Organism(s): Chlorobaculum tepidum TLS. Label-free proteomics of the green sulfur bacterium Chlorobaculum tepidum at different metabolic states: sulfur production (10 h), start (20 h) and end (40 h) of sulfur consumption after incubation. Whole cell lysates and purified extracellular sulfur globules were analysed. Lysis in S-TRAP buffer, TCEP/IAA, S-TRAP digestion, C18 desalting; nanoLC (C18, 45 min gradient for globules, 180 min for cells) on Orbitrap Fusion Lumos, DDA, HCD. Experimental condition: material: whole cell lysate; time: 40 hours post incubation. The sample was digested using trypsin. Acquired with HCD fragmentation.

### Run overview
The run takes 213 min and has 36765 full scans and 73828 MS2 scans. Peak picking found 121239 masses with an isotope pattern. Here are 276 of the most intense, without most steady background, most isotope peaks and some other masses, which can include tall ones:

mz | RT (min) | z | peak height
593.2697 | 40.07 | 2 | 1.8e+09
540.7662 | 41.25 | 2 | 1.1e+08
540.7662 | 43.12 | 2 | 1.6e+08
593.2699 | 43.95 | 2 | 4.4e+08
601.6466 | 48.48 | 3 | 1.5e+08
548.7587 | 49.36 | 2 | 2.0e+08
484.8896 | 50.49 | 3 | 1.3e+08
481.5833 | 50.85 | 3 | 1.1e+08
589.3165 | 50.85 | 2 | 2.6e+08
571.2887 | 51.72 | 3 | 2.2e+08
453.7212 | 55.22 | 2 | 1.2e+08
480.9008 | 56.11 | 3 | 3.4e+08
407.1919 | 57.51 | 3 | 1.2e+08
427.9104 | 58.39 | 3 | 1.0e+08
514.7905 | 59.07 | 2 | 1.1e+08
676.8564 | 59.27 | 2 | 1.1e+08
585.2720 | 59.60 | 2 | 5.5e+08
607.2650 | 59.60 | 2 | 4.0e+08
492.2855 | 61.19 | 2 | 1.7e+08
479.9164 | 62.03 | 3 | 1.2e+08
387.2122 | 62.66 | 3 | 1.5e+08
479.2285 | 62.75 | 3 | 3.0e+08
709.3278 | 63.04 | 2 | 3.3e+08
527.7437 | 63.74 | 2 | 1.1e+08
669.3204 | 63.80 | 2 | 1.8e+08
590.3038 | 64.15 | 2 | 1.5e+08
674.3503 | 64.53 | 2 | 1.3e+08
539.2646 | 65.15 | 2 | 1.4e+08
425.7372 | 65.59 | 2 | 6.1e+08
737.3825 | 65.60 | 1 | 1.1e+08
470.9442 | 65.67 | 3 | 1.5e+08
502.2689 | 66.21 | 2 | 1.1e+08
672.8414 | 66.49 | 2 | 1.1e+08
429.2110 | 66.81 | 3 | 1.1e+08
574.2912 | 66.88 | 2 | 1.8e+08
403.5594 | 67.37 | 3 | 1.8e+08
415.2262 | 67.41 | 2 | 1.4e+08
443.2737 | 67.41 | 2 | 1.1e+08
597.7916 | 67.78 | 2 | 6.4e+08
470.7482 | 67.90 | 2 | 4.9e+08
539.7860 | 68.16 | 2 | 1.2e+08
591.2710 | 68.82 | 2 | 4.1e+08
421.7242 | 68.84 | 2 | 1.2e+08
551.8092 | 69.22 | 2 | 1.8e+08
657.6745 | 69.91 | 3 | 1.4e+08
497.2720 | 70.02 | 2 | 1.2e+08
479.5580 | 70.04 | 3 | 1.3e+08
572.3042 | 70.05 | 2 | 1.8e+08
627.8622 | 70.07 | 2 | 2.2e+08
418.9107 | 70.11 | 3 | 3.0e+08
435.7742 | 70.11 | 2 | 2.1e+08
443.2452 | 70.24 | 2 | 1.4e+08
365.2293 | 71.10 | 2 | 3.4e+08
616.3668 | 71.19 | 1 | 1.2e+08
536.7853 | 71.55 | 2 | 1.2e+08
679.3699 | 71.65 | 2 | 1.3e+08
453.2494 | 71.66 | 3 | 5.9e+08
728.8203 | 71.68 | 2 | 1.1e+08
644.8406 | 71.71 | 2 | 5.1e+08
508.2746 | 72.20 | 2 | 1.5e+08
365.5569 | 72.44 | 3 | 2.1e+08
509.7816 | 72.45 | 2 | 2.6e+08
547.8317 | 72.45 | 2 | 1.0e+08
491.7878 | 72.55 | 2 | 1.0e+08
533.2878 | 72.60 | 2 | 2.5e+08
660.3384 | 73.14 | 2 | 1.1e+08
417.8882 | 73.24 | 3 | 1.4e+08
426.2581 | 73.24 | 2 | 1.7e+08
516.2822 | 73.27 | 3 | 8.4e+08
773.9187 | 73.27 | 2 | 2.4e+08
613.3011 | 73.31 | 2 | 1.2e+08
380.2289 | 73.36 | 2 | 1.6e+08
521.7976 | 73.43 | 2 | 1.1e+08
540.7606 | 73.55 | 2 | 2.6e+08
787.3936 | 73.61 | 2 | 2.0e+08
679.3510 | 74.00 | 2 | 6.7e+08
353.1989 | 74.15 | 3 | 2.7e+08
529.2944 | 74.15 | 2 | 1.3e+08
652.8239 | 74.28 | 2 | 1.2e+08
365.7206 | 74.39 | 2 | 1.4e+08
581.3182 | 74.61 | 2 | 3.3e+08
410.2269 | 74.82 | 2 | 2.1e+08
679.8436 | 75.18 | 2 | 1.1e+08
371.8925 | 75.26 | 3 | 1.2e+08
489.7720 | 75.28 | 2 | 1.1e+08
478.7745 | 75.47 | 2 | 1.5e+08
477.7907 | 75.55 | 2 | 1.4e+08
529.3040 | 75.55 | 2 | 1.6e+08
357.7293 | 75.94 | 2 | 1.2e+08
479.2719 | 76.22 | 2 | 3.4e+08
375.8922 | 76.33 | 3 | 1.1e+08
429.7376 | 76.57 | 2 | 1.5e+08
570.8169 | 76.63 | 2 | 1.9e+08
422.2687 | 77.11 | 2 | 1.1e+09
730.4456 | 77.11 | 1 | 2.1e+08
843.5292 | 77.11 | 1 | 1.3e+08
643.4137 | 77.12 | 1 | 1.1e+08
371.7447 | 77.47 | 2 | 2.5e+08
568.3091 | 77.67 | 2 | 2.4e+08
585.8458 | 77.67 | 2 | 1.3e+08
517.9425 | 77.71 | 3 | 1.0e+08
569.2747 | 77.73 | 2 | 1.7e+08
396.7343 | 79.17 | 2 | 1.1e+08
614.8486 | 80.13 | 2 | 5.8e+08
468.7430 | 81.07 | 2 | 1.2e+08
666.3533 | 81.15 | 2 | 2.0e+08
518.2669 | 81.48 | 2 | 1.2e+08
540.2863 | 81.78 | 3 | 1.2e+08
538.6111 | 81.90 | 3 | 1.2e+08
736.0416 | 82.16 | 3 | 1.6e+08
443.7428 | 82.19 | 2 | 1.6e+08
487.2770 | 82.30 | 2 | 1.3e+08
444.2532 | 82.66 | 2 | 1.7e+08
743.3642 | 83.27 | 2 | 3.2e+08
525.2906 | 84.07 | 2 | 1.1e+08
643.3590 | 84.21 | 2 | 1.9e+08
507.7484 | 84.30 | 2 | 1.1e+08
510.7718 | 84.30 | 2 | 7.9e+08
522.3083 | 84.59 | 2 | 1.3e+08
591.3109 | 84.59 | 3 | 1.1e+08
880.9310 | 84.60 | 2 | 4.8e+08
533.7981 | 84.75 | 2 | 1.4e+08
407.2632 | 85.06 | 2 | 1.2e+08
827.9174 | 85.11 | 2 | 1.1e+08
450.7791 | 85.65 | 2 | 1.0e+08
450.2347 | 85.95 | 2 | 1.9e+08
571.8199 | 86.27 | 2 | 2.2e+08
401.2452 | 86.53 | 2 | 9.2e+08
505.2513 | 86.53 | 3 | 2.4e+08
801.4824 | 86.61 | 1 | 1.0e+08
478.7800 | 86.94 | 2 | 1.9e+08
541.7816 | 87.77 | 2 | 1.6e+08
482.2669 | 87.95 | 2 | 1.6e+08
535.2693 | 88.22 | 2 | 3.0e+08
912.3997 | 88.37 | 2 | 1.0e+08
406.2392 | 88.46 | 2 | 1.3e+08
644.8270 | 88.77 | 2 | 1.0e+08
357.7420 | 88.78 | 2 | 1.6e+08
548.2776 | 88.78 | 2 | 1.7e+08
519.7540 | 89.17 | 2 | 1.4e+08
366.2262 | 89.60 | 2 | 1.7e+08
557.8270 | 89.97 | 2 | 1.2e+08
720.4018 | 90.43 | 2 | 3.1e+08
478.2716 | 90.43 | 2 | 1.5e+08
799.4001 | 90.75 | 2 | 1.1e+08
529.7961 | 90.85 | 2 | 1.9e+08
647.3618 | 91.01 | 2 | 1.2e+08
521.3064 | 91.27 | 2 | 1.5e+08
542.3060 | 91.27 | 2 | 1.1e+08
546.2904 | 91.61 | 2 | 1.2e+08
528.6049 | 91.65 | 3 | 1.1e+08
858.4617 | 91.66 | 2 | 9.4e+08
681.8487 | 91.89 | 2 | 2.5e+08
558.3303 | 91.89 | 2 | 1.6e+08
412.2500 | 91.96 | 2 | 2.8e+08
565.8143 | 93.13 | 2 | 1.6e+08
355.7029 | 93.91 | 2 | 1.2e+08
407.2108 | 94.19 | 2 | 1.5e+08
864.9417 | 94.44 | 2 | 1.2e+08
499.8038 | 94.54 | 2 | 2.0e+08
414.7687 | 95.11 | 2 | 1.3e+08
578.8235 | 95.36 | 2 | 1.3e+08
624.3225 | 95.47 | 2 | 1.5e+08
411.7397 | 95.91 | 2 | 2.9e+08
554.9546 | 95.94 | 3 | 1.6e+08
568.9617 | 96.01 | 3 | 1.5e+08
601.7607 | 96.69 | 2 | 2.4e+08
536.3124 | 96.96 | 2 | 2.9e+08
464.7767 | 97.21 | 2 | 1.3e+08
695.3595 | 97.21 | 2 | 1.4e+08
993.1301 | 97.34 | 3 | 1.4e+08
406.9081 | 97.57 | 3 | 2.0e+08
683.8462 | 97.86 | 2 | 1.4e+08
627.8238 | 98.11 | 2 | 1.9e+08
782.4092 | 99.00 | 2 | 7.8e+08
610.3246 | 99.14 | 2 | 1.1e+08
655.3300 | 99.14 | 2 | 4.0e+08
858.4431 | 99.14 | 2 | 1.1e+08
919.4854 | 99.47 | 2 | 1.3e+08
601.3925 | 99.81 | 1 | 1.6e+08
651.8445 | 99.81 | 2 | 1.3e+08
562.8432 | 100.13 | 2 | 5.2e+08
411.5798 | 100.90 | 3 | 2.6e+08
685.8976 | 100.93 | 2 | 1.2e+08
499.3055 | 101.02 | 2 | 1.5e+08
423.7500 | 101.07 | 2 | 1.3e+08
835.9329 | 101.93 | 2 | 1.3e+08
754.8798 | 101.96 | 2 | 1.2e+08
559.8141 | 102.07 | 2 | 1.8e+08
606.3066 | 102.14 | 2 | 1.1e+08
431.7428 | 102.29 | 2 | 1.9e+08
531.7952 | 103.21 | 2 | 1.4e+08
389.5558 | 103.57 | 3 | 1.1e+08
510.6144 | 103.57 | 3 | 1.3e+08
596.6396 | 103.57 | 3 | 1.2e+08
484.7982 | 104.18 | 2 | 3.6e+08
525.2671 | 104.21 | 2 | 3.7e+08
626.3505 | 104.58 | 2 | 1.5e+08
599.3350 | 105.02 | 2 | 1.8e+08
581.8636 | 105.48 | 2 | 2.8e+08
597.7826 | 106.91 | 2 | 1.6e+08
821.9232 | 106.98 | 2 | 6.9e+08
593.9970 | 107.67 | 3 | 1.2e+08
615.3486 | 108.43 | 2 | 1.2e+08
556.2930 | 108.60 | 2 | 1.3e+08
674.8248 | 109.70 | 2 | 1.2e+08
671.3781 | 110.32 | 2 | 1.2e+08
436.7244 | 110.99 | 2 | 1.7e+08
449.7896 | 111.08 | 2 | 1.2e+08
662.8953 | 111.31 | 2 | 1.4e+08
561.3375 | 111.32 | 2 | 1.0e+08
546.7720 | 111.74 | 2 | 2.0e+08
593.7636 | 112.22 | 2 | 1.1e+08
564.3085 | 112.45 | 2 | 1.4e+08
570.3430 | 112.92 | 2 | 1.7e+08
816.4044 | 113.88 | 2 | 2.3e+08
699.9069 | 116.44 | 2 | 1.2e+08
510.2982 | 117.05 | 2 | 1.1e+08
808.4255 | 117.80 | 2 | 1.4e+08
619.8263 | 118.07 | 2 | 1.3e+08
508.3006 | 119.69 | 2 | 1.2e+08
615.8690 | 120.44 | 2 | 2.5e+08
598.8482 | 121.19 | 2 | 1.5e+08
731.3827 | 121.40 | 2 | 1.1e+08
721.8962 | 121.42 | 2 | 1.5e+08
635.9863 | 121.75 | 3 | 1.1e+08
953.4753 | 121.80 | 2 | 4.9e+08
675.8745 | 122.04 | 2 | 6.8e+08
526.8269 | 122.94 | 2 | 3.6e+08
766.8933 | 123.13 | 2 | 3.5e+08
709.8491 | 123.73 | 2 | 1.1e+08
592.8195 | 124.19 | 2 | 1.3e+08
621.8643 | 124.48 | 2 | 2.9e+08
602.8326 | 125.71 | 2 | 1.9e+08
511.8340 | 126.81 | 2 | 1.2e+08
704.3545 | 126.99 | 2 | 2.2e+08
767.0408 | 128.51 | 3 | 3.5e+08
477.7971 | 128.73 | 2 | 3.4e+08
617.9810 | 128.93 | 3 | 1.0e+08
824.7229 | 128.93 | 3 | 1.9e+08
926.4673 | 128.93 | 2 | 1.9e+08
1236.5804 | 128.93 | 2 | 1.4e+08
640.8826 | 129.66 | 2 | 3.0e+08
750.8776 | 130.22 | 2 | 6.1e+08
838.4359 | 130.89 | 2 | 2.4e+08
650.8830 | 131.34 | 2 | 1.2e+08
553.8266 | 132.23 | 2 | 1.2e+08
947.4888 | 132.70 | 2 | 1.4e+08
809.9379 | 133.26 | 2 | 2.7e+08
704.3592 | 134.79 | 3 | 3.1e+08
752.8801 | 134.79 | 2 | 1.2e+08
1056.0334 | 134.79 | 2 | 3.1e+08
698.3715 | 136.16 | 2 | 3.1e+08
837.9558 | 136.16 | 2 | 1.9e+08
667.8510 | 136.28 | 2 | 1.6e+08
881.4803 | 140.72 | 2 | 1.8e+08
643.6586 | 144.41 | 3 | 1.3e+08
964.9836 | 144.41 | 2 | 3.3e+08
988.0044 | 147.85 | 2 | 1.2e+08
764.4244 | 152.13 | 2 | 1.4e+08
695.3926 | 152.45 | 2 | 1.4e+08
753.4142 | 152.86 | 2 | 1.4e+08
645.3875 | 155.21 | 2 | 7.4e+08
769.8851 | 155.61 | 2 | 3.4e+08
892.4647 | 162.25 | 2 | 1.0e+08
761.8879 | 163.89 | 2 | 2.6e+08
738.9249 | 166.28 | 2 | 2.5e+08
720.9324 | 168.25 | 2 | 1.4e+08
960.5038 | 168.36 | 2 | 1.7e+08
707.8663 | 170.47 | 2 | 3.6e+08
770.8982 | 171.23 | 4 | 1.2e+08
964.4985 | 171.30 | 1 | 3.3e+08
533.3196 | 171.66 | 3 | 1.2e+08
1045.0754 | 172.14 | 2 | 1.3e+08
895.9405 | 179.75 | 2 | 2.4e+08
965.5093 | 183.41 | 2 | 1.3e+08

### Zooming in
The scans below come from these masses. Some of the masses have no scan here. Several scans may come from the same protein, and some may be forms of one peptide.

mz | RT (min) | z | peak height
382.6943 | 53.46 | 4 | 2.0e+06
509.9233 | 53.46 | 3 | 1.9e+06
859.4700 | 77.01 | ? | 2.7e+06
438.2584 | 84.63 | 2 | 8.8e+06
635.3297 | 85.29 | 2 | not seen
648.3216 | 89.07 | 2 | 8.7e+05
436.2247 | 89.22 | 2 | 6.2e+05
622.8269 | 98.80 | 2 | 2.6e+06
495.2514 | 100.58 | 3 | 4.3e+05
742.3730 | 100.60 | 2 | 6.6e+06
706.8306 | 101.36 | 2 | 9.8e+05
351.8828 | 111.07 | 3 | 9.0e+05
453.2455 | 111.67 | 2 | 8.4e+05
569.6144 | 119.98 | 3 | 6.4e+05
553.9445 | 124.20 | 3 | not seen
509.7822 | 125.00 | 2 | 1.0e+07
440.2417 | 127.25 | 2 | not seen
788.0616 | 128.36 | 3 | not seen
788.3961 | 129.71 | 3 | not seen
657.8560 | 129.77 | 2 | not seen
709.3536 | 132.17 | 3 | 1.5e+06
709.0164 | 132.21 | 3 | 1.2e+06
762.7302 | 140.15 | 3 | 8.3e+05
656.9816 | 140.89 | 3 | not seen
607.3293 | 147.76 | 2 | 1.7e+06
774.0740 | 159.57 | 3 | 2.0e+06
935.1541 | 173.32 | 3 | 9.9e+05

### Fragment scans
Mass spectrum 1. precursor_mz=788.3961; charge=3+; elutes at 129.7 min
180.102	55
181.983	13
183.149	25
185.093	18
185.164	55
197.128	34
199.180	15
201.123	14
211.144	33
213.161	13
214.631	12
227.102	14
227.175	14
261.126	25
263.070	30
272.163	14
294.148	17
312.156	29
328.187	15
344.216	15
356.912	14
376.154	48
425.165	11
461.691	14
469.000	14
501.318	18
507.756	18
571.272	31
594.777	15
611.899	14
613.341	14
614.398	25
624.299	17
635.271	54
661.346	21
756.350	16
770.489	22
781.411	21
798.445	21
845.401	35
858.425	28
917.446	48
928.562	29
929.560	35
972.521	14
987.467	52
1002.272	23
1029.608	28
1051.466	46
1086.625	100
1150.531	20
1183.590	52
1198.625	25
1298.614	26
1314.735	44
Candidate sequences:
1) FRQPTTGEPLAFTAPLPEDM[Oxidation]K selected as M+1: 85%
Source protein: Pseudouridine synthase (rluD, Q8KCW1)
What each peak is:
635.271 → y5
917.446 → b8
845.401 → y7
571.272 → y5-64
858.425 → y16-17(2+)
1198.625 → b11
781.411 → y7-64
507.756 → b9(2+)
294.148 → y2

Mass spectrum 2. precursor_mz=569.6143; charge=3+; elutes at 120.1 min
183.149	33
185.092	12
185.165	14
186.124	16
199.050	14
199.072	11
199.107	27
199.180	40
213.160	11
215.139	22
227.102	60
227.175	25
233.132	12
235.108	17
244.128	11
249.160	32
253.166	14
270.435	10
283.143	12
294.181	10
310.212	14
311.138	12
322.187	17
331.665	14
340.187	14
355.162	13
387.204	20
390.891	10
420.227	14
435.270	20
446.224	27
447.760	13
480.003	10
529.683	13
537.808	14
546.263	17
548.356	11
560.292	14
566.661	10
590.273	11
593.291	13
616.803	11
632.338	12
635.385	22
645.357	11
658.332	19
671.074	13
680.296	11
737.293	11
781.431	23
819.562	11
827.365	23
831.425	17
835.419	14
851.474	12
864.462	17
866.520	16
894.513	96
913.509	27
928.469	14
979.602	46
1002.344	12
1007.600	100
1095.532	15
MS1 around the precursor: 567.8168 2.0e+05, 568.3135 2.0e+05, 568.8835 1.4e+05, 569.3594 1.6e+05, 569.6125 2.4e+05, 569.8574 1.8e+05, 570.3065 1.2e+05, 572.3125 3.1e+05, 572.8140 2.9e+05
Candidate sequences: no confident match

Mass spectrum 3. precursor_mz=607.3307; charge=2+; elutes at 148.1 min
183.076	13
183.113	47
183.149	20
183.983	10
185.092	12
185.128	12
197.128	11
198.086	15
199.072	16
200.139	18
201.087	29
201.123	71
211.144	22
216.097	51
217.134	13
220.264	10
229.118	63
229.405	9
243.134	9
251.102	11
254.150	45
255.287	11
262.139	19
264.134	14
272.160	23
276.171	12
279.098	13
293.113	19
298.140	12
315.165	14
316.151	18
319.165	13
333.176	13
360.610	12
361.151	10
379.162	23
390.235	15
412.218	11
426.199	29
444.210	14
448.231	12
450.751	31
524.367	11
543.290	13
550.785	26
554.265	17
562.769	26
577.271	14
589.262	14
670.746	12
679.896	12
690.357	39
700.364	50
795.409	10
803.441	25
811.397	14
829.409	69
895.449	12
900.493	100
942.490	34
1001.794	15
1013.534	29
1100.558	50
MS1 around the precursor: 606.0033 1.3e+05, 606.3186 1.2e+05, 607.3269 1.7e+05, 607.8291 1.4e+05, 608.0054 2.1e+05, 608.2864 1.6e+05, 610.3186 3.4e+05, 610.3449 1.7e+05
Candidate sequences:
1) EALPLLESWR: 99%
Source protein: PNPLA domain-containing protein (CT1885, Q8KBA4)
What each peak is:
900.493 → y7
690.357 → y5
450.751 → y7(2+)
201.087 → b2
803.441 → y6
577.271 → y4
183.076 → b2-18
448.231 → y3

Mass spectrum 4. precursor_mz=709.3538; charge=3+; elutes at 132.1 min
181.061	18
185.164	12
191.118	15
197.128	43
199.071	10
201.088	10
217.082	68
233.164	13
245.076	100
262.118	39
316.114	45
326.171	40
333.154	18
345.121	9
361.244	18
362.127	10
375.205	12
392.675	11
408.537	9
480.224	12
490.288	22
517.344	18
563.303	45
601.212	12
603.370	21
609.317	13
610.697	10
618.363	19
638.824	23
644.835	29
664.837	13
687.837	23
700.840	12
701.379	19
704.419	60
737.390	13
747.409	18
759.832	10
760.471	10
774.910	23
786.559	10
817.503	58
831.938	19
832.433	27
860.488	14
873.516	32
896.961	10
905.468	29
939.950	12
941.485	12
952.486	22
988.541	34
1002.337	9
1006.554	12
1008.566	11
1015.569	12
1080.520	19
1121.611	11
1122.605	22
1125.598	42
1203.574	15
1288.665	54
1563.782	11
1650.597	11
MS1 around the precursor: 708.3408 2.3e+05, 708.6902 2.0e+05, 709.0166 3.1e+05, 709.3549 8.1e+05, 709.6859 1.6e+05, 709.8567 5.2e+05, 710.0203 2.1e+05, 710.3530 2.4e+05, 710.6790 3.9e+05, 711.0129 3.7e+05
Candidate sequences:
1) DEAFNFIYHDNLETLKR selected as M+1: 99%
Source protein: Cobyrinate a,c-diamide synthase (cbiA-1, Q8KDW5)
What each peak is:
245.076 → b2
217.082 → a2
1288.665 → y10
316.114 → b3
563.303 → y9(2+)
1125.598 → y9
988.541 → y8
873.516 → y7
644.835 → y10(2+)
905.468 → y14(2+)
832.433 → y13(2+) 13C
774.910 → y12(2+)
701.379 → y11(2+)
831.938 → y13(2+)
333.154 → internal AFN
517.344 → y4
375.205 → internal NFI
480.224 → internal AFNF
896.961 → y14-17(2+)

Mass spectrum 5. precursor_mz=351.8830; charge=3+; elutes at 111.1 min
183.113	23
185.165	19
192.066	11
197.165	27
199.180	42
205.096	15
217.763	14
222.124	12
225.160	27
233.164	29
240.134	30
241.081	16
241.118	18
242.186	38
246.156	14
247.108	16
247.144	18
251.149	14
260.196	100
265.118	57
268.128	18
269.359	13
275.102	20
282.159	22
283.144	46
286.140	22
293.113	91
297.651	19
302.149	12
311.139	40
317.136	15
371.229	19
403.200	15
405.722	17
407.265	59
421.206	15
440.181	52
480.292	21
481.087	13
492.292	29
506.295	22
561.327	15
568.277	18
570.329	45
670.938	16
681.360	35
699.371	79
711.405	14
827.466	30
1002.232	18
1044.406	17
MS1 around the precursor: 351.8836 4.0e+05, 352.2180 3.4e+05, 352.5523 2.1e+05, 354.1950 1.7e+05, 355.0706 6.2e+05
Candidate sequences:
1) LLKEYFLK: 98%
Source protein: Glycosyl transferase family 1 domain-containing protein (CT2204, Q8KAF8)
What each peak is:
260.196 → y2
699.371 → y5
407.265 → y3
440.181 → internal EYF
570.329 → y4
199.180 → a2
242.186 → y2-18
681.360 → y5-18
827.466 → y6
371.229 → internal LKE
568.277 → internal KEYF
405.722 → y6-17(2+)
421.206 → internal KEY
403.200 → internal KEY-18

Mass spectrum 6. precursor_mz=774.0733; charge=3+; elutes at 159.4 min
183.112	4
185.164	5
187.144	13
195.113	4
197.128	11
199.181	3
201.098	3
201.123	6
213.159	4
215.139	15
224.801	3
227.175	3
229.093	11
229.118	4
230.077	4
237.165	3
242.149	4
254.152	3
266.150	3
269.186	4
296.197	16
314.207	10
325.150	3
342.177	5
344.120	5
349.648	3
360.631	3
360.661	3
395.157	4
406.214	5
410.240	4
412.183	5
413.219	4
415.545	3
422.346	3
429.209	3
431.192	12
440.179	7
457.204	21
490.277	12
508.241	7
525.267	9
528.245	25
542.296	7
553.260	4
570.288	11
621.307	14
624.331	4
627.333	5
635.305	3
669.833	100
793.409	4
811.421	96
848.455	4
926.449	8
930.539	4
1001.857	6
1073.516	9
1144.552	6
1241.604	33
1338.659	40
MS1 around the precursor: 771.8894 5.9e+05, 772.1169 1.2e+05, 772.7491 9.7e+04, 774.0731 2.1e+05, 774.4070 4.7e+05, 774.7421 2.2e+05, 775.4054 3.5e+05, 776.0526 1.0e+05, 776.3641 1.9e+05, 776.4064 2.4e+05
Candidate sequences:
1) LDNNLVTIVPPAFDPSHPAFR: 99%
Source protein: Glycosyl transferase family 1 domain-containing protein (CT2204, Q8KAF8)
What each peak is:
669.833 → y12(2+)
811.421 → y7
1338.659 → y12
1241.604 → y11
528.245 → internal PPAFD
457.204 → b4
296.197 → internal LVT-18
215.139 → internal TI
621.307 → y11(2+)
187.144 → internal TI-28
490.277 → y4
431.192 → internal PAFD
229.093 → internal NN
570.288 → b5
197.128 → internal VP
314.207 → internal LVT
1073.516 → y9
926.449 → y8
440.179 → b4-17
542.296 → a5
1144.552 → y10
201.123 → a2
406.214 → y7(2+)
342.177 → internal NNL
185.164 → internal LV-28
627.333 → y5
344.120 → internal DNN
195.113 → internal PP
553.260 → b5-17
229.118 → b2
230.077 → internal DN
793.409 → y7-18
413.219 → internal PPAF
213.159 → internal LV
429.209 → a4
266.150 → internal PPA
201.098 → internal NN-28
325.150 → b3-18

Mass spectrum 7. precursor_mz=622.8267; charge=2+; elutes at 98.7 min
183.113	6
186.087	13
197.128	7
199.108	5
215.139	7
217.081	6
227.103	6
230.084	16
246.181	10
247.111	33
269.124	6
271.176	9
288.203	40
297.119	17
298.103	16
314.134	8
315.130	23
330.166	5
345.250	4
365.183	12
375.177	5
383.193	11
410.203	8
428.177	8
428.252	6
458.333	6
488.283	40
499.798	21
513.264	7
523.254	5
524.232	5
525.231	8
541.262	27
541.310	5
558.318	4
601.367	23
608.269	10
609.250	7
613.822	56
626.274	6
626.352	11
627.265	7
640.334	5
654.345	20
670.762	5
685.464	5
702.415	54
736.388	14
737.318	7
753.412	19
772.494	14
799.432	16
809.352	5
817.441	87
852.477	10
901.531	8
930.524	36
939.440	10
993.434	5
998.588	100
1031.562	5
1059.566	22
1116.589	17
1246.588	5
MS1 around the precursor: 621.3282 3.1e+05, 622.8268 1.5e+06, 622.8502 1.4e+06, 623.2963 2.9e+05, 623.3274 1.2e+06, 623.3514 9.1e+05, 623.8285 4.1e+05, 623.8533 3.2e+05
Candidate sequences:
1) QGEIDTIAEIR: 99%
Source protein: Cobyrinate a,c-diamide synthase (cbiA-1, Q8KDW5)
What each peak is:
817.441 → y7
613.822 → parent-18(2+)
702.415 → y6
488.283 → y4
288.203 → y2
930.524 → y8
601.367 → y5
315.130 → b3
1059.566 → y9
297.119 → b3-18
1116.589 → y10
298.103 → b3-17
799.432 → y7-18
186.087 → b2
939.440 → b9-18
271.176 → y2-17
410.203 → b4-18
525.231 → b5-18
627.265 → b6-17
215.139 → internal TI
197.128 → internal TI-18
626.274 → b6-18
217.081 → internal DT
330.166 → internal IDT
Likely interfering peptide: VM[Oxidation]PESNLIVVK (2+), giving y2 246.181, b2 247.111, y3 345.250, y4 458.333, y6 685.464, y7 772.494, y8 901.531, y9 998.588

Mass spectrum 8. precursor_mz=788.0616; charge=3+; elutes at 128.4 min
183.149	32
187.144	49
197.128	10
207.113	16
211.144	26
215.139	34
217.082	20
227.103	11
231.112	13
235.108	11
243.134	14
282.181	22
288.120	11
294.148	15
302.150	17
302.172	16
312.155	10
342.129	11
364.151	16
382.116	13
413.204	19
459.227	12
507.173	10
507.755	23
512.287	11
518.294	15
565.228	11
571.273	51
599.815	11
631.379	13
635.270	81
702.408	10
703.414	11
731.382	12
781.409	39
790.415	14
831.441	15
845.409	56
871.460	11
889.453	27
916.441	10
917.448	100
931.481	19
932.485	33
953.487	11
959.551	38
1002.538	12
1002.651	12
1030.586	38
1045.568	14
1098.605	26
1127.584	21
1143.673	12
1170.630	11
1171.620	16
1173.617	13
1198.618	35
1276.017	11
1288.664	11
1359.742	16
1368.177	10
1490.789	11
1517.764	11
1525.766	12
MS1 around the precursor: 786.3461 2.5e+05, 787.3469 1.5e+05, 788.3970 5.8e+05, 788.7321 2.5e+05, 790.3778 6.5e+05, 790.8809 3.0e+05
Candidate sequences:
1) FRQPTTGEPLAFTAPLPEDM[Oxidation]K: 90%
Source protein: Pseudouridine synthase (rluD, Q8KCW1)
What each peak is:
917.448 → b8
635.270 → y5
845.409 → y7
571.273 → y5-64
781.409 → y7-64
1198.618 → b11
889.453 → a8
507.755 → b9(2+)
282.181 → internal PLA
1127.584 → b10
294.148 → y2
731.382 → b6
459.227 → b8(2+)
953.487 → y9-64
1170.630 → a11
1517.764 → b14
599.815 → b11(2+)
288.120 → internal TGE
342.129 → internal PED
916.441 → y8
Likely interfering peptide: TLSEIAGSLAIQTAAK (2+), giving b2 215.139, b3 302.172, y5 518.294, y6 631.379, y10 959.551, y11 1030.586, y12 1143.673, y14 1359.742

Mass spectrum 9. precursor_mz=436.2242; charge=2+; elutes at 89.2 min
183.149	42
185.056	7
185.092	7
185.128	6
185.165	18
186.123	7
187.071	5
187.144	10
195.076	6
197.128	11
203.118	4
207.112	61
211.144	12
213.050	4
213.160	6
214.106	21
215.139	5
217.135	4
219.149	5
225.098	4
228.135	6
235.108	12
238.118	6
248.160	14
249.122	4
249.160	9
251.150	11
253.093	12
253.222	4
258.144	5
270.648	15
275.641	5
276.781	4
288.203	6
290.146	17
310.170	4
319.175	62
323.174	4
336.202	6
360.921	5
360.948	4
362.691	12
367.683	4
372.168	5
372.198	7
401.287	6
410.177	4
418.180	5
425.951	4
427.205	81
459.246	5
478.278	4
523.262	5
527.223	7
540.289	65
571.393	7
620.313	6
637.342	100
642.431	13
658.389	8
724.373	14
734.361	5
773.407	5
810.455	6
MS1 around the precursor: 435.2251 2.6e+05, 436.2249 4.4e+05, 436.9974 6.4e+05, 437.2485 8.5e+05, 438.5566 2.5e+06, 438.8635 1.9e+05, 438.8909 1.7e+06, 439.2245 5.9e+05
Candidate sequences:
1) FSPLHDR: 99%
Source protein: Cobyrinate a,c-diamide synthase (cbiA-1, Q8KDW5)
What each peak is:
637.342 → y5
427.205 → y3
540.289 → y4
319.175 → y5(2+)
207.112 → a2
183.149 → internal PL-28
290.146 → y2
270.648 → y4(2+)
724.373 → y6
253.093 → internal HD
362.691 → y6(2+)
211.144 → internal PL
235.108 → b2
251.150 → internal LH
185.092 → internal SP
620.313 → y5-17
523.262 → y4-17
225.098 → internal HD-28
310.170 → y5-18(2+)
410.177 → y3-17

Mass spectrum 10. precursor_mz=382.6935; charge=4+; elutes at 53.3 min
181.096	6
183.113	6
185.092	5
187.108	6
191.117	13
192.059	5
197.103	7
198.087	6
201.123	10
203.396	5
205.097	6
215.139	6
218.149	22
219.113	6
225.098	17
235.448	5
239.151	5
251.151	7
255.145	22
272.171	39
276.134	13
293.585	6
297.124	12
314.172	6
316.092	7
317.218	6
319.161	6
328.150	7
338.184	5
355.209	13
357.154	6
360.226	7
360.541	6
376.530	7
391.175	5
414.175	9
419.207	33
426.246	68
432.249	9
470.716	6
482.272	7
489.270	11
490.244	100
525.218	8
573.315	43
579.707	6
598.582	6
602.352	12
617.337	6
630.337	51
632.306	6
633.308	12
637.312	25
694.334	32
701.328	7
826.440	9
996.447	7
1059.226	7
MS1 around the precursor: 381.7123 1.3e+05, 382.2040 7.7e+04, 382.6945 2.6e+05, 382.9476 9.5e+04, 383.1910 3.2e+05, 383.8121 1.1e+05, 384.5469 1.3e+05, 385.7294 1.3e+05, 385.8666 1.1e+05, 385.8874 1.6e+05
Candidate sequences:
1) VGSASHYSHLEAAAK: 90%
Source protein: Cobyrinate a,c-diamide synthase (cbiA-1, Q8KDW5)
What each peak is:
218.149 → y2
602.352 → y6
489.270 → y5
201.123 → y2-17
826.440 → y8
360.226 → y4
Likely interfering peptide: AGFAM[Oxidation]PR (2+), giving y2 272.171, b3 276.134, y3 419.207, y4 490.244, y5 637.312, y6 694.334

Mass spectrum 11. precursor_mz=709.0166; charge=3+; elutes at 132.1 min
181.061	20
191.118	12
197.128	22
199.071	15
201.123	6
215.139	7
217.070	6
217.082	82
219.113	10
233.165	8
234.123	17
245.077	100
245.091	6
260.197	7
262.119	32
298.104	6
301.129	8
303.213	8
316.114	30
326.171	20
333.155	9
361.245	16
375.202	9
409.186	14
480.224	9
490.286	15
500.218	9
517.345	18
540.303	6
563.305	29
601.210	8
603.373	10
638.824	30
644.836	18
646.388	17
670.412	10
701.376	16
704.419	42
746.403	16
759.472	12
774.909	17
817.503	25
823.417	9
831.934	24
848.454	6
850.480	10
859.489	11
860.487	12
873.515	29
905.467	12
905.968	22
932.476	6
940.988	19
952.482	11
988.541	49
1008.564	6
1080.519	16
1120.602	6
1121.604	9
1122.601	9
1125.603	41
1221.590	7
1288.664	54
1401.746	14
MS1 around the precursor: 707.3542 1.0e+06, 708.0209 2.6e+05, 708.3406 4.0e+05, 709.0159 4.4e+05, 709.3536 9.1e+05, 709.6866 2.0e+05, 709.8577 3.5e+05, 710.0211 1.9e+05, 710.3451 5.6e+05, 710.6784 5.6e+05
Candidate sequences:
1) DEAFNFIYHDNLETLKR: 99%
Source protein: Cobyrinate a,c-diamide synthase (cbiA-1, Q8KDW5)
What each peak is:
245.077 → b2
217.082 → a2
1288.664 → y10
988.541 → y8
1125.603 → y9
262.119 → internal FN
316.114 → b3
873.515 → y7
563.305 → y9(2+)
831.934 → y13(2+)
905.968 → y14(2+) 13C
197.128 → internal TL-18
940.988 → y15(2+)
644.836 → y10(2+)
517.345 → y4
774.909 → y12(2+)
646.388 → y5
234.123 → internal FN-28
701.376 → y11(2+)
409.186 → internal FNF
1401.746 → y11
191.118 → internal AF-28
759.472 → y6
905.467 → y14(2+)
219.113 → internal AF
375.202 → internal NFI
333.155 → internal AFN
823.417 → y13-17(2+)
480.224 → internal AFNF
303.213 → y2
301.129 → internal YH
215.139 → internal TL
932.476 → y15-17(2+)
298.104 → b3-18

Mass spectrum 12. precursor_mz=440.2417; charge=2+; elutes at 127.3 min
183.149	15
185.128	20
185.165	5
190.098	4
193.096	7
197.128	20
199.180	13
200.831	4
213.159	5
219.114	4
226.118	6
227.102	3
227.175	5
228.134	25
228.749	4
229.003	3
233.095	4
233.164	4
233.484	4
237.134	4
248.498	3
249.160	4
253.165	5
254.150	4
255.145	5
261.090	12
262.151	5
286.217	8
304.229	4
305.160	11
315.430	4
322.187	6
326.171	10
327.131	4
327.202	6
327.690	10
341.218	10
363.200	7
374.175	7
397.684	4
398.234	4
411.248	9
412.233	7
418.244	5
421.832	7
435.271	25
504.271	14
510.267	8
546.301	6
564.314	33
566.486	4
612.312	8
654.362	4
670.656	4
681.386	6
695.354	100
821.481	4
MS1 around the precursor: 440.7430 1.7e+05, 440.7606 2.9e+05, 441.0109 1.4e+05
Candidate sequences:
1) AIMELFR: 98%
Source protein: Glycosyl transferase family 1 domain-containing protein (CT2204, Q8KAF8)
What each peak is:
695.354 → y5
564.314 → y4
435.271 → y3
185.128 → b2
305.160 → y2-17
374.175 → internal IME
322.187 → y2
546.301 → y4-18
418.244 → y3-17

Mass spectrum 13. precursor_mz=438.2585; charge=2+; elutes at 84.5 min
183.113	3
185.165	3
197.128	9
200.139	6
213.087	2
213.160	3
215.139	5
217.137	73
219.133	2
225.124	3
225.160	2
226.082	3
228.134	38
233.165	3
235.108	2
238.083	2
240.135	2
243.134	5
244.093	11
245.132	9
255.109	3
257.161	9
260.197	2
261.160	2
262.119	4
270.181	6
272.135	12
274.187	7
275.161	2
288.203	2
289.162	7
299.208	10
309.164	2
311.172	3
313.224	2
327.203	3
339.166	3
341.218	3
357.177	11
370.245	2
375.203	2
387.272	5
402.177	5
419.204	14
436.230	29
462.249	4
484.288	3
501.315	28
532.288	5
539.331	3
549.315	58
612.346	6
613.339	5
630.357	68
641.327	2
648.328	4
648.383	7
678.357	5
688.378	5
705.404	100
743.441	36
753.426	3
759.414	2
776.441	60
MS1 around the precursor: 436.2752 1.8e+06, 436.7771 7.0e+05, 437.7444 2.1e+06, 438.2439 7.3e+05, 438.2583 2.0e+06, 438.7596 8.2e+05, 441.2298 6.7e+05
Candidate sequences:
1) VAGVIFNR: 99%
Source protein: Cobyrinate a,c-diamide synthase (cbiA-1, Q8KDW5)
What each peak is:
705.404 → y6
776.441 → y7
549.315 → y4
228.134 → b3
436.230 → y3
419.204 → y3-17
272.135 → y2-17
299.208 → a4
648.383 → y5
289.162 → y2
270.181 → internal GVI
200.139 → a3
532.288 → y4-17
688.378 → y6-17
262.119 → internal FN
341.218 → internal AGVI
233.165 → internal IF-28
185.165 → internal VI-28
213.160 → internal VI
327.203 → b4
261.160 → internal IF
375.203 → internal IFN
275.161 → y4(2+)
759.414 → y7-17
Likely interfering peptide: MLENIVR (2+), giving b2 245.132, y2 274.187, y3 387.272, y4 501.315, y5 630.357, y6 743.441

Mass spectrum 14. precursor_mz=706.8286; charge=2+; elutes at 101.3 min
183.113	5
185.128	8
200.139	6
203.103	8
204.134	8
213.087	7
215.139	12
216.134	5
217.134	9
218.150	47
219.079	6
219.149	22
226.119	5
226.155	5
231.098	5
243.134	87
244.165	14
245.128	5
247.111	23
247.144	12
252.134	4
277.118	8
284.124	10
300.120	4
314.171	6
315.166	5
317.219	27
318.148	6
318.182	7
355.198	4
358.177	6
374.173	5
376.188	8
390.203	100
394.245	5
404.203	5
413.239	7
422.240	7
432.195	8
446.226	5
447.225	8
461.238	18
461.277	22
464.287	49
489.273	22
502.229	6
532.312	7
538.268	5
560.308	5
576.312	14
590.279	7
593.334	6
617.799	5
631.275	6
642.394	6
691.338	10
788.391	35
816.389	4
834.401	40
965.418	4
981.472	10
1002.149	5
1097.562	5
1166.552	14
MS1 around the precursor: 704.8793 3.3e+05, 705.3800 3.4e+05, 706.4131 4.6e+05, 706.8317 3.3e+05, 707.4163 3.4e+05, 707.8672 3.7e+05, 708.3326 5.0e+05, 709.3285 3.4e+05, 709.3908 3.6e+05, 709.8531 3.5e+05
Candidate sequences:
1) VM[Oxidation]ANFPFEGAEGK: 99%
Source protein: Pseudouridine synthase (rluD, Q8KCW1)
What each peak is:
834.401 → y8
247.111 → b2
461.238 → y5
1166.552 → y11
981.472 → y9
432.195 → b4
204.134 → y2
590.279 → y6
318.148 → b3
183.113 → b2-64
315.166 → y3-18
816.389 → y8-18

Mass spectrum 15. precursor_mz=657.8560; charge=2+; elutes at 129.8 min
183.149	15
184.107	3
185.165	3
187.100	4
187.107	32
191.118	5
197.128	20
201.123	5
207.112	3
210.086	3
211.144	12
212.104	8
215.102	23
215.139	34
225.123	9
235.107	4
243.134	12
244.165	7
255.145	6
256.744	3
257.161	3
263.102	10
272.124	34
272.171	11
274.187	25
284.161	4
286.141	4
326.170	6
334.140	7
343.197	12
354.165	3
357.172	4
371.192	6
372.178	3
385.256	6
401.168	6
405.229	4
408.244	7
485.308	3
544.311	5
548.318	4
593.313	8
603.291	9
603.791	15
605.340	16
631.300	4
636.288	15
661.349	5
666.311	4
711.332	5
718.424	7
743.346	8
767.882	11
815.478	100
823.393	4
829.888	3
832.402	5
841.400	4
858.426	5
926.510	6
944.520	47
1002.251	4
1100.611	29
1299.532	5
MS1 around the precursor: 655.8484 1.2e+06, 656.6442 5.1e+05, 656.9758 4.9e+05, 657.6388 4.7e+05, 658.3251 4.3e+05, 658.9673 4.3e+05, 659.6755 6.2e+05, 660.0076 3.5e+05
Candidate sequences:
1) DVGVEPLGYLPR: 99%
Source protein: Cobyrinate a,c-diamide synthase (cbiA-1, Q8KDW5)
What each peak is:
815.478 → y7
944.520 → y8
272.124 → b3
187.107 → a2
1100.611 → y10
215.102 → b2
605.340 → y5
183.149 → internal PL-28
343.197 → a4
211.144 → internal PL
272.171 → y2
718.424 → y6
408.244 → y7(2+)
385.256 → y3
926.510 → y8-18
255.145 → y2-17
326.170 → internal VEP
371.192 → b4
544.311 → internal PLGYL
548.318 → y4
286.141 → internal GVE

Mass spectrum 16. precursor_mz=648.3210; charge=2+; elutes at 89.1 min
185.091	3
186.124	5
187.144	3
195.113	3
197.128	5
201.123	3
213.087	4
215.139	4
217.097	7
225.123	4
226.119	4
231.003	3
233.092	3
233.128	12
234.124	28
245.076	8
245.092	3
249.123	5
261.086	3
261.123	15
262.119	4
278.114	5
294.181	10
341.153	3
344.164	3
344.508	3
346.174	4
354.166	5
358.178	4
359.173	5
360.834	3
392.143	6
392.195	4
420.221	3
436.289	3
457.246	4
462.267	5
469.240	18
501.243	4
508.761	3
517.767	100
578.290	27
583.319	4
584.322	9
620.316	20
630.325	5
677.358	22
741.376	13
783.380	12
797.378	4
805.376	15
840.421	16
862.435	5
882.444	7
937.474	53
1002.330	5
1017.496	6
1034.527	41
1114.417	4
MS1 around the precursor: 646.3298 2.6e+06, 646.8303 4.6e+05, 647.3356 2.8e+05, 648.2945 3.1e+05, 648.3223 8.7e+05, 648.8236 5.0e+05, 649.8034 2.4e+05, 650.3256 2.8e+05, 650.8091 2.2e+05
Candidate sequences:
1) NFPPYVTGSASR: 99%
Source protein: Glycosyl transferase family 1 domain-containing protein (CT2204, Q8KAF8)
What each peak is:
517.767 → y10(2+)
937.474 → y9
1034.527 → y10
234.124 → a2
578.290 → y6
677.358 → y7
469.240 → y9(2+)
840.421 → y8
261.123 → internal PY
233.128 → internal PY-28
1017.496 → y10-17
359.173 → b3
262.119 → b2
358.178 → internal PPY
457.246 → internal PPYV
508.761 → y10-18(2+)
420.221 → y4
195.113 → internal PP
201.123 → internal VT
245.092 → b2-17

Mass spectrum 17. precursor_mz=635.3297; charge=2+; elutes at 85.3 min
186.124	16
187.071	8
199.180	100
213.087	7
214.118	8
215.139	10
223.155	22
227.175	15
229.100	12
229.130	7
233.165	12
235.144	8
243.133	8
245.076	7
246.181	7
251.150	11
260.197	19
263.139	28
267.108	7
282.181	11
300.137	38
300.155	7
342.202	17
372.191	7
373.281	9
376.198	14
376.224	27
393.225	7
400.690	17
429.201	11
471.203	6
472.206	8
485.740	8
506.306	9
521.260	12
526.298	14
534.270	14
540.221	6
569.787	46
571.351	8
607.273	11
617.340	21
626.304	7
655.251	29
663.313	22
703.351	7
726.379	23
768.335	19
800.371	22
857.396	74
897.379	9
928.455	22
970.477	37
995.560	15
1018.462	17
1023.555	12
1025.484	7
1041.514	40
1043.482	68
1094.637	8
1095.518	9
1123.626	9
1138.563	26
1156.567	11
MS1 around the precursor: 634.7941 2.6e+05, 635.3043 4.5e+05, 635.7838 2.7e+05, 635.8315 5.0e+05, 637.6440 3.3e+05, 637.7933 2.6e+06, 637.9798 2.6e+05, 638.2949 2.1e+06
Candidate sequences:
1) LIDAMAEHIEK: 99%
Source protein: Cobyrinate a,c-diamide synthase (cbiA-1, Q8KDW5)
What each peak is:
199.180 → a2
1043.482 → y9
569.787 → y10-18(2+)
1138.563 → y10-18
726.379 → y6
928.455 → y8
342.202 → b3
227.175 → b2
526.298 → y4
1156.567 → y10
300.155 → internal IDA
Likely interfering peptide: MPALGHEVMER (2+), giving b2 229.100, b3 300.137, y4 534.270, y5 663.313, y6 800.371, y7 857.396, y8 970.477, y9 1041.514

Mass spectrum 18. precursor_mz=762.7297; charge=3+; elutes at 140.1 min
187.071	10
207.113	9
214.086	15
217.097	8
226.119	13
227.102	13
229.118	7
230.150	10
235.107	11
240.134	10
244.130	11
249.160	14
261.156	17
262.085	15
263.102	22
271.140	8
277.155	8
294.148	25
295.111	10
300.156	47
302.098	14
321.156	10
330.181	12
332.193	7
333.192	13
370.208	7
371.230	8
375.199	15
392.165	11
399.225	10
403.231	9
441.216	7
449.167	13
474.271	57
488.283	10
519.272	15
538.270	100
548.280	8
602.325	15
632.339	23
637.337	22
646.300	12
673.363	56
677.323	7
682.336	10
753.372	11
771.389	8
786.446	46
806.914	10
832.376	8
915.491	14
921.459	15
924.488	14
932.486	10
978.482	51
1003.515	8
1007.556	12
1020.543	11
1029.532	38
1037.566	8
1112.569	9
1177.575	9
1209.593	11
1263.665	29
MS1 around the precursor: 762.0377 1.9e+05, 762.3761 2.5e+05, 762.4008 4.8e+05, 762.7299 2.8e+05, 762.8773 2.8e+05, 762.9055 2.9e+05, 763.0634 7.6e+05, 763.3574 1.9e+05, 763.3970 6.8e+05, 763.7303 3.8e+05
Candidate sequences:
1) ADLVYLAGGYPELHAEALAANK: 90%
Source protein: Cobyrinate a,c-diamide synthase (cbiA-1, Q8KDW5)
What each peak is:
300.156 → b3
1263.665 → y12
632.339 → y12(2+)
261.156 → y2
924.488 → y9
1020.543 → y10-17
244.130 → y2-17
187.071 → b2
399.225 → b4
403.231 → y4
371.230 → a4
1037.566 → y10
332.193 → y3
Likely interfering peptide: FDEGVGPAAYWWK (2+), giving b2 263.102, y2 333.192, b4 449.167, y3 519.272, y4 682.336, y5 753.372, y7 921.459, y8 978.482

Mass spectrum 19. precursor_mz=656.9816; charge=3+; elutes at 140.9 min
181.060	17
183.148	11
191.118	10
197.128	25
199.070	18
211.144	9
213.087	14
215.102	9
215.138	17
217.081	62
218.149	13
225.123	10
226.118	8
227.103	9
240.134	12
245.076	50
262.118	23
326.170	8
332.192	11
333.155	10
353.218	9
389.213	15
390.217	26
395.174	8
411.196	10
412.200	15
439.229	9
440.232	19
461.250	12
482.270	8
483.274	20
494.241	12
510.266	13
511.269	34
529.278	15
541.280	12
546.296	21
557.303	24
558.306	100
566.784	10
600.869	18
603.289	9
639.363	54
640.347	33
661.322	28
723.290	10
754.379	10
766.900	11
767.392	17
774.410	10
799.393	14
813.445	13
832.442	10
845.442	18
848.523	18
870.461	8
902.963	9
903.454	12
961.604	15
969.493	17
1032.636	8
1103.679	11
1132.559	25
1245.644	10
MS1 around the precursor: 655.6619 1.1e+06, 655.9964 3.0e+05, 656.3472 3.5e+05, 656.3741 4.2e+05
Compared with scan 11, the neutral mass is about 156.11 Da lighter. Shared peaks include scan 11's b2. Moved by the same mass, divided by the ion's charge: scan 11's y8 to 832.442 (y7 here), y9 to 969.493 (y8 here), y10 to 1132.559 (y9 here), y10(2+) to 566.784 (y9(2+) here), y11 to 1245.644 (y10 here).
Candidate sequences:
1) DEAFNFIYHDNLETLK: 90%
Source protein: Cobyrinate a,c-diamide synthase (cbiA-1, Q8KDW5)
What each peak is:
217.081 → a2
245.076 → b2
1132.559 → y9
969.493 → y8
566.784 → y9(2+)
832.442 → y7
1245.644 → y10

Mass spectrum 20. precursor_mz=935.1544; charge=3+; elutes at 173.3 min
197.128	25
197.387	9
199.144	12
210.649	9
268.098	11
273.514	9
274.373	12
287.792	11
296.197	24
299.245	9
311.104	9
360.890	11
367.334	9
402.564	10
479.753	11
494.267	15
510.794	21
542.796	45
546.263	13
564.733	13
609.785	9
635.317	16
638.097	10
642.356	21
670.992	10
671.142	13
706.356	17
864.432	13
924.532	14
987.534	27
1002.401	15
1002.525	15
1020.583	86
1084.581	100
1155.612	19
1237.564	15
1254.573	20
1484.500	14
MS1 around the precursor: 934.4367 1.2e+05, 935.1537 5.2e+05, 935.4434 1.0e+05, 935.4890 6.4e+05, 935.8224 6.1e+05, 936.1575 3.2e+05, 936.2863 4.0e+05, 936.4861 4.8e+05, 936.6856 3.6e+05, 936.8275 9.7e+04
Candidate sequences:
1) FASNFTTIGWEPVVVAPPAIAGM[Oxidation]AGGVK: 60%
Source protein: Glycosyl transferase family 1 domain-containing protein (CT2204, Q8KAF8), if the peptide is right
What each peak is:
1084.581 → y12
1020.583 → y12-64
542.796 → y12(2+)
987.534 → y11
296.197 → internal PVV
642.356 → y8-64
510.794 → y12-64(2+)
1254.573 → b11
1155.612 → y13
706.356 → y8
635.317 → y7
494.267 → y11(2+)
1237.564 → b11-17
864.432 → b8-18

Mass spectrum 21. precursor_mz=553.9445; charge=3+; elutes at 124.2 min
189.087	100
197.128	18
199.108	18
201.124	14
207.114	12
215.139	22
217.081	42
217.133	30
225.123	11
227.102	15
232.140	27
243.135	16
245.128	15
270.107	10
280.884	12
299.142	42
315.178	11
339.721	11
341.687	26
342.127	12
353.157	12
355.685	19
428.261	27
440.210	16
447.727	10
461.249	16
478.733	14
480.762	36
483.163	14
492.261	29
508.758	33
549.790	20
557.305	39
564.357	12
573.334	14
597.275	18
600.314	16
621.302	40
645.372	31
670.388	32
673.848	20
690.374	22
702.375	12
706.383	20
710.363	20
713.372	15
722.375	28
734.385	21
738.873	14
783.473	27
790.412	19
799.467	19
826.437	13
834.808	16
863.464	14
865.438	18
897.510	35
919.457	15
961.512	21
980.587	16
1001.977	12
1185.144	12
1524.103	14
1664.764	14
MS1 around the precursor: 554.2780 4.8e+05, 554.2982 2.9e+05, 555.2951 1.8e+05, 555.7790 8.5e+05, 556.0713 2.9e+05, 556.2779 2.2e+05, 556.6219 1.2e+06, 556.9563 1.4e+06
Candidate sequences:
1) SEPFTHNLLELM[Oxidation]GR: 99%
Source protein: Pseudouridine synthase (rluD, Q8KCW1)
What each peak is:
189.087 → a2
217.081 → b2
621.302 → y5
557.305 → y5-64
897.510 → y8-64
670.388 → y6-64
492.261 → y4
722.375 → y12(2+)
232.140 → y2
783.473 → y7-64
428.261 → y4-64
690.374 → y12-64(2+)
961.512 → y8
734.385 → y6
710.363 → internal PFTHNL
673.848 → y11(2+)
549.790 → y9(2+)
597.275 → internal PFTHN
600.314 → y10(2+)
713.372 → y12-18(2+)
353.157 → internal THN
315.178 → y3-64

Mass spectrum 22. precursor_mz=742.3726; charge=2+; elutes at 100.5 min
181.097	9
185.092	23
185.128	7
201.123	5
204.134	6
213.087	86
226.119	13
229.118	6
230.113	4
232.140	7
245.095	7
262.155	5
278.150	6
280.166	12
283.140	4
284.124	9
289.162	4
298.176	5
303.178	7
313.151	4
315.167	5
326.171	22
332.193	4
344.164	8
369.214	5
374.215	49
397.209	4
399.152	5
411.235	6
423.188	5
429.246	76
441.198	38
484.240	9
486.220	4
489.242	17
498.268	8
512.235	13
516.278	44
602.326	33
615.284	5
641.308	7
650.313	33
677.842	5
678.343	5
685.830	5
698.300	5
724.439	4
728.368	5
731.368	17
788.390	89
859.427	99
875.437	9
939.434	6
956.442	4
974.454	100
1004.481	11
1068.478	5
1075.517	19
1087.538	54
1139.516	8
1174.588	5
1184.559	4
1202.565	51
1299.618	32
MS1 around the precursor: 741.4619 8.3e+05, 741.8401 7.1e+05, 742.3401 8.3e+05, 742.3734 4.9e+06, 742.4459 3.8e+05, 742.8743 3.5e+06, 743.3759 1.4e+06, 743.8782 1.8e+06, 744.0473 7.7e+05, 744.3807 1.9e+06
Candidate sequences:
1) IAPDLDAGELDAAGR: 99%
Source protein: Glycosyl transferase family 1 domain-containing protein (CT2204, Q8KAF8)
What each peak is:
974.454 → y10
859.427 → y9
788.390 → y8
213.087 → internal PD
1087.538 → y11
1202.565 → y12
374.215 → y4
441.198 → internal PDLD
650.313 → y13(2+)
602.326 → y6
1299.618 → y13
185.092 → internal PD-28
326.171 → internal PDL
489.242 → y5
731.368 → y7
512.235 → internal PDLDA
284.124 → internal APD
185.128 → b2
641.308 → y13-18(2+)
232.140 → y2
303.178 → y3
229.118 → internal DL
201.123 → internal DL-28
678.343 → b7-18
369.214 → a4
685.830 → y14(2+)
1184.559 → y12-18
956.442 → y10-18
397.209 → b4
Likely interfering peptide: M[Oxidation]PVAEFLNM[Oxidation]ENR (2+), giving b2 245.095, y2 289.162, b3 344.164, y7 939.434, y8 1068.478, y9 1139.516

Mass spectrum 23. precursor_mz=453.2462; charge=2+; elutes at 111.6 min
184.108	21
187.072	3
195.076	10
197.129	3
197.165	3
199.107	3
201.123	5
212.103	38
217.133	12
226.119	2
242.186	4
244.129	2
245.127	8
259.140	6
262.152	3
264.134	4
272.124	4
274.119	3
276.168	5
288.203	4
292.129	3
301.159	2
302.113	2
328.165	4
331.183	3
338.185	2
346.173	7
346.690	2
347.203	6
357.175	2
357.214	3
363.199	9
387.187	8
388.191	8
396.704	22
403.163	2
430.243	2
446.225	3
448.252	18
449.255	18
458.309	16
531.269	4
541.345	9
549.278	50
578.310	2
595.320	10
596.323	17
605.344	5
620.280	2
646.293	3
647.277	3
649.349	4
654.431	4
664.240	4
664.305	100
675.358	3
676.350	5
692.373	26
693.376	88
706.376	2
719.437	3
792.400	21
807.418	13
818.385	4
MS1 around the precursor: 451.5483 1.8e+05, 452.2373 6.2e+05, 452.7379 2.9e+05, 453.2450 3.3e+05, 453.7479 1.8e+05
Candidate sequences: no confident match

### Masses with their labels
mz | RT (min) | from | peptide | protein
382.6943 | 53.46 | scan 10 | VGSASHYSHLEAAAK | cbiA-1
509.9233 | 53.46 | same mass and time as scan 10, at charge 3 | VGSASHYSHLEAAAK | cbiA-1
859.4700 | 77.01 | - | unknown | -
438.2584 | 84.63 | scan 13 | VAGVIFNR | cbiA-1
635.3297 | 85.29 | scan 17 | LIDAMAEHIEK | cbiA-1
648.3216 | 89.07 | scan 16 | NFPPYVTGSASR | Glycosyl transferase family 1 domain-containing protein (Q8KAF8)
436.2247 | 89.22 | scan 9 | FSPLHDR | cbiA-1
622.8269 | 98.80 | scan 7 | QGEIDTIAEIR | cbiA-1
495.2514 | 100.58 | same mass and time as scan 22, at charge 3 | IAPDLDAGELDAAGR | Glycosyl transferase family 1 domain-containing protein (Q8KAF8)
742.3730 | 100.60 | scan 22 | IAPDLDAGELDAAGR | Glycosyl transferase family 1 domain-containing protein (Q8KAF8)
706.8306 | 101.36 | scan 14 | VM[Oxidation]ANFPFEGAEGK | rluD
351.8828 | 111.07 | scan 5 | LLKEYFLK | Glycosyl transferase family 1 domain-containing protein (Q8KAF8)
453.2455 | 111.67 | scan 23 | unknown | -
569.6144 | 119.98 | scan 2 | unknown | -
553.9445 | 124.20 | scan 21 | SEPFTHNLLELM[Oxidation]GR | rluD
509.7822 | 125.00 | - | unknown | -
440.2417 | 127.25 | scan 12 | AIMELFR | Glycosyl transferase family 1 domain-containing protein (Q8KAF8)
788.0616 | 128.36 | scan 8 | FRQPTTGEPLAFTAPLPEDM[Oxidation]K | rluD
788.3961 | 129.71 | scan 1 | FRQPTTGEPLAFTAPLPEDM[Oxidation]K selected as M+1 | rluD
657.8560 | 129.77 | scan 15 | DVGVEPLGYLPR | cbiA-1
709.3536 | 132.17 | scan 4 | DEAFNFIYHDNLETLKR selected as M+1 | cbiA-1
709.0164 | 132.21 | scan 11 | DEAFNFIYHDNLETLKR | cbiA-1
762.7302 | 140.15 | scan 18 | ADLVYLAGGYPELHAEALAANK | cbiA-1
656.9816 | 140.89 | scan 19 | DEAFNFIYHDNLETLK | cbiA-1
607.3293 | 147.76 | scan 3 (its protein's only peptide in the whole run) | EALPLLESWR | PNPLA domain-containing protein (Q8KBA4) (rests on one peptide)
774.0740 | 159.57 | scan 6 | LDNNLVTIVPPAFDPSHPAFR | Glycosyl transferase family 1 domain-containing protein (Q8KAF8)
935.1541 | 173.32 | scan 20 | FASNFTTIGWEPVVVAPPAIAGM[Oxidation]AGGVK (uncertain) | Glycosyl transferase family 1 domain-containing protein (Q8KAF8), if the peptide is right

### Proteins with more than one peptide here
- Scans 1, 8, 14 and 21: 3 peptides of Pseudouridine synthase (rluD, Q8KCW1). These scans cover residues 197-209, 269-282 and 292-312 of its 329 residues.
- Scans 4, 7, 9, 10, 11, 13, 15, 17, 18 and 19: 9 peptides of Cobyrinate a,c-diamide synthase (cbiA-1, Q8KDW5). These scans cover residues 164-198, 222-232, 269-285, 292-298, 303-324 and 409-419 of its 459 residues.
- Scans 5, 6, 12, 16 and 22: 5 peptides of Glycosyl transferase family 1 domain-containing protein (CT2204, Q8KAF8). These scans cover residues 10-21, 64-78, 199-206, 212-232 and 380-386 of its 427 residues. Scan 20 may belong here too.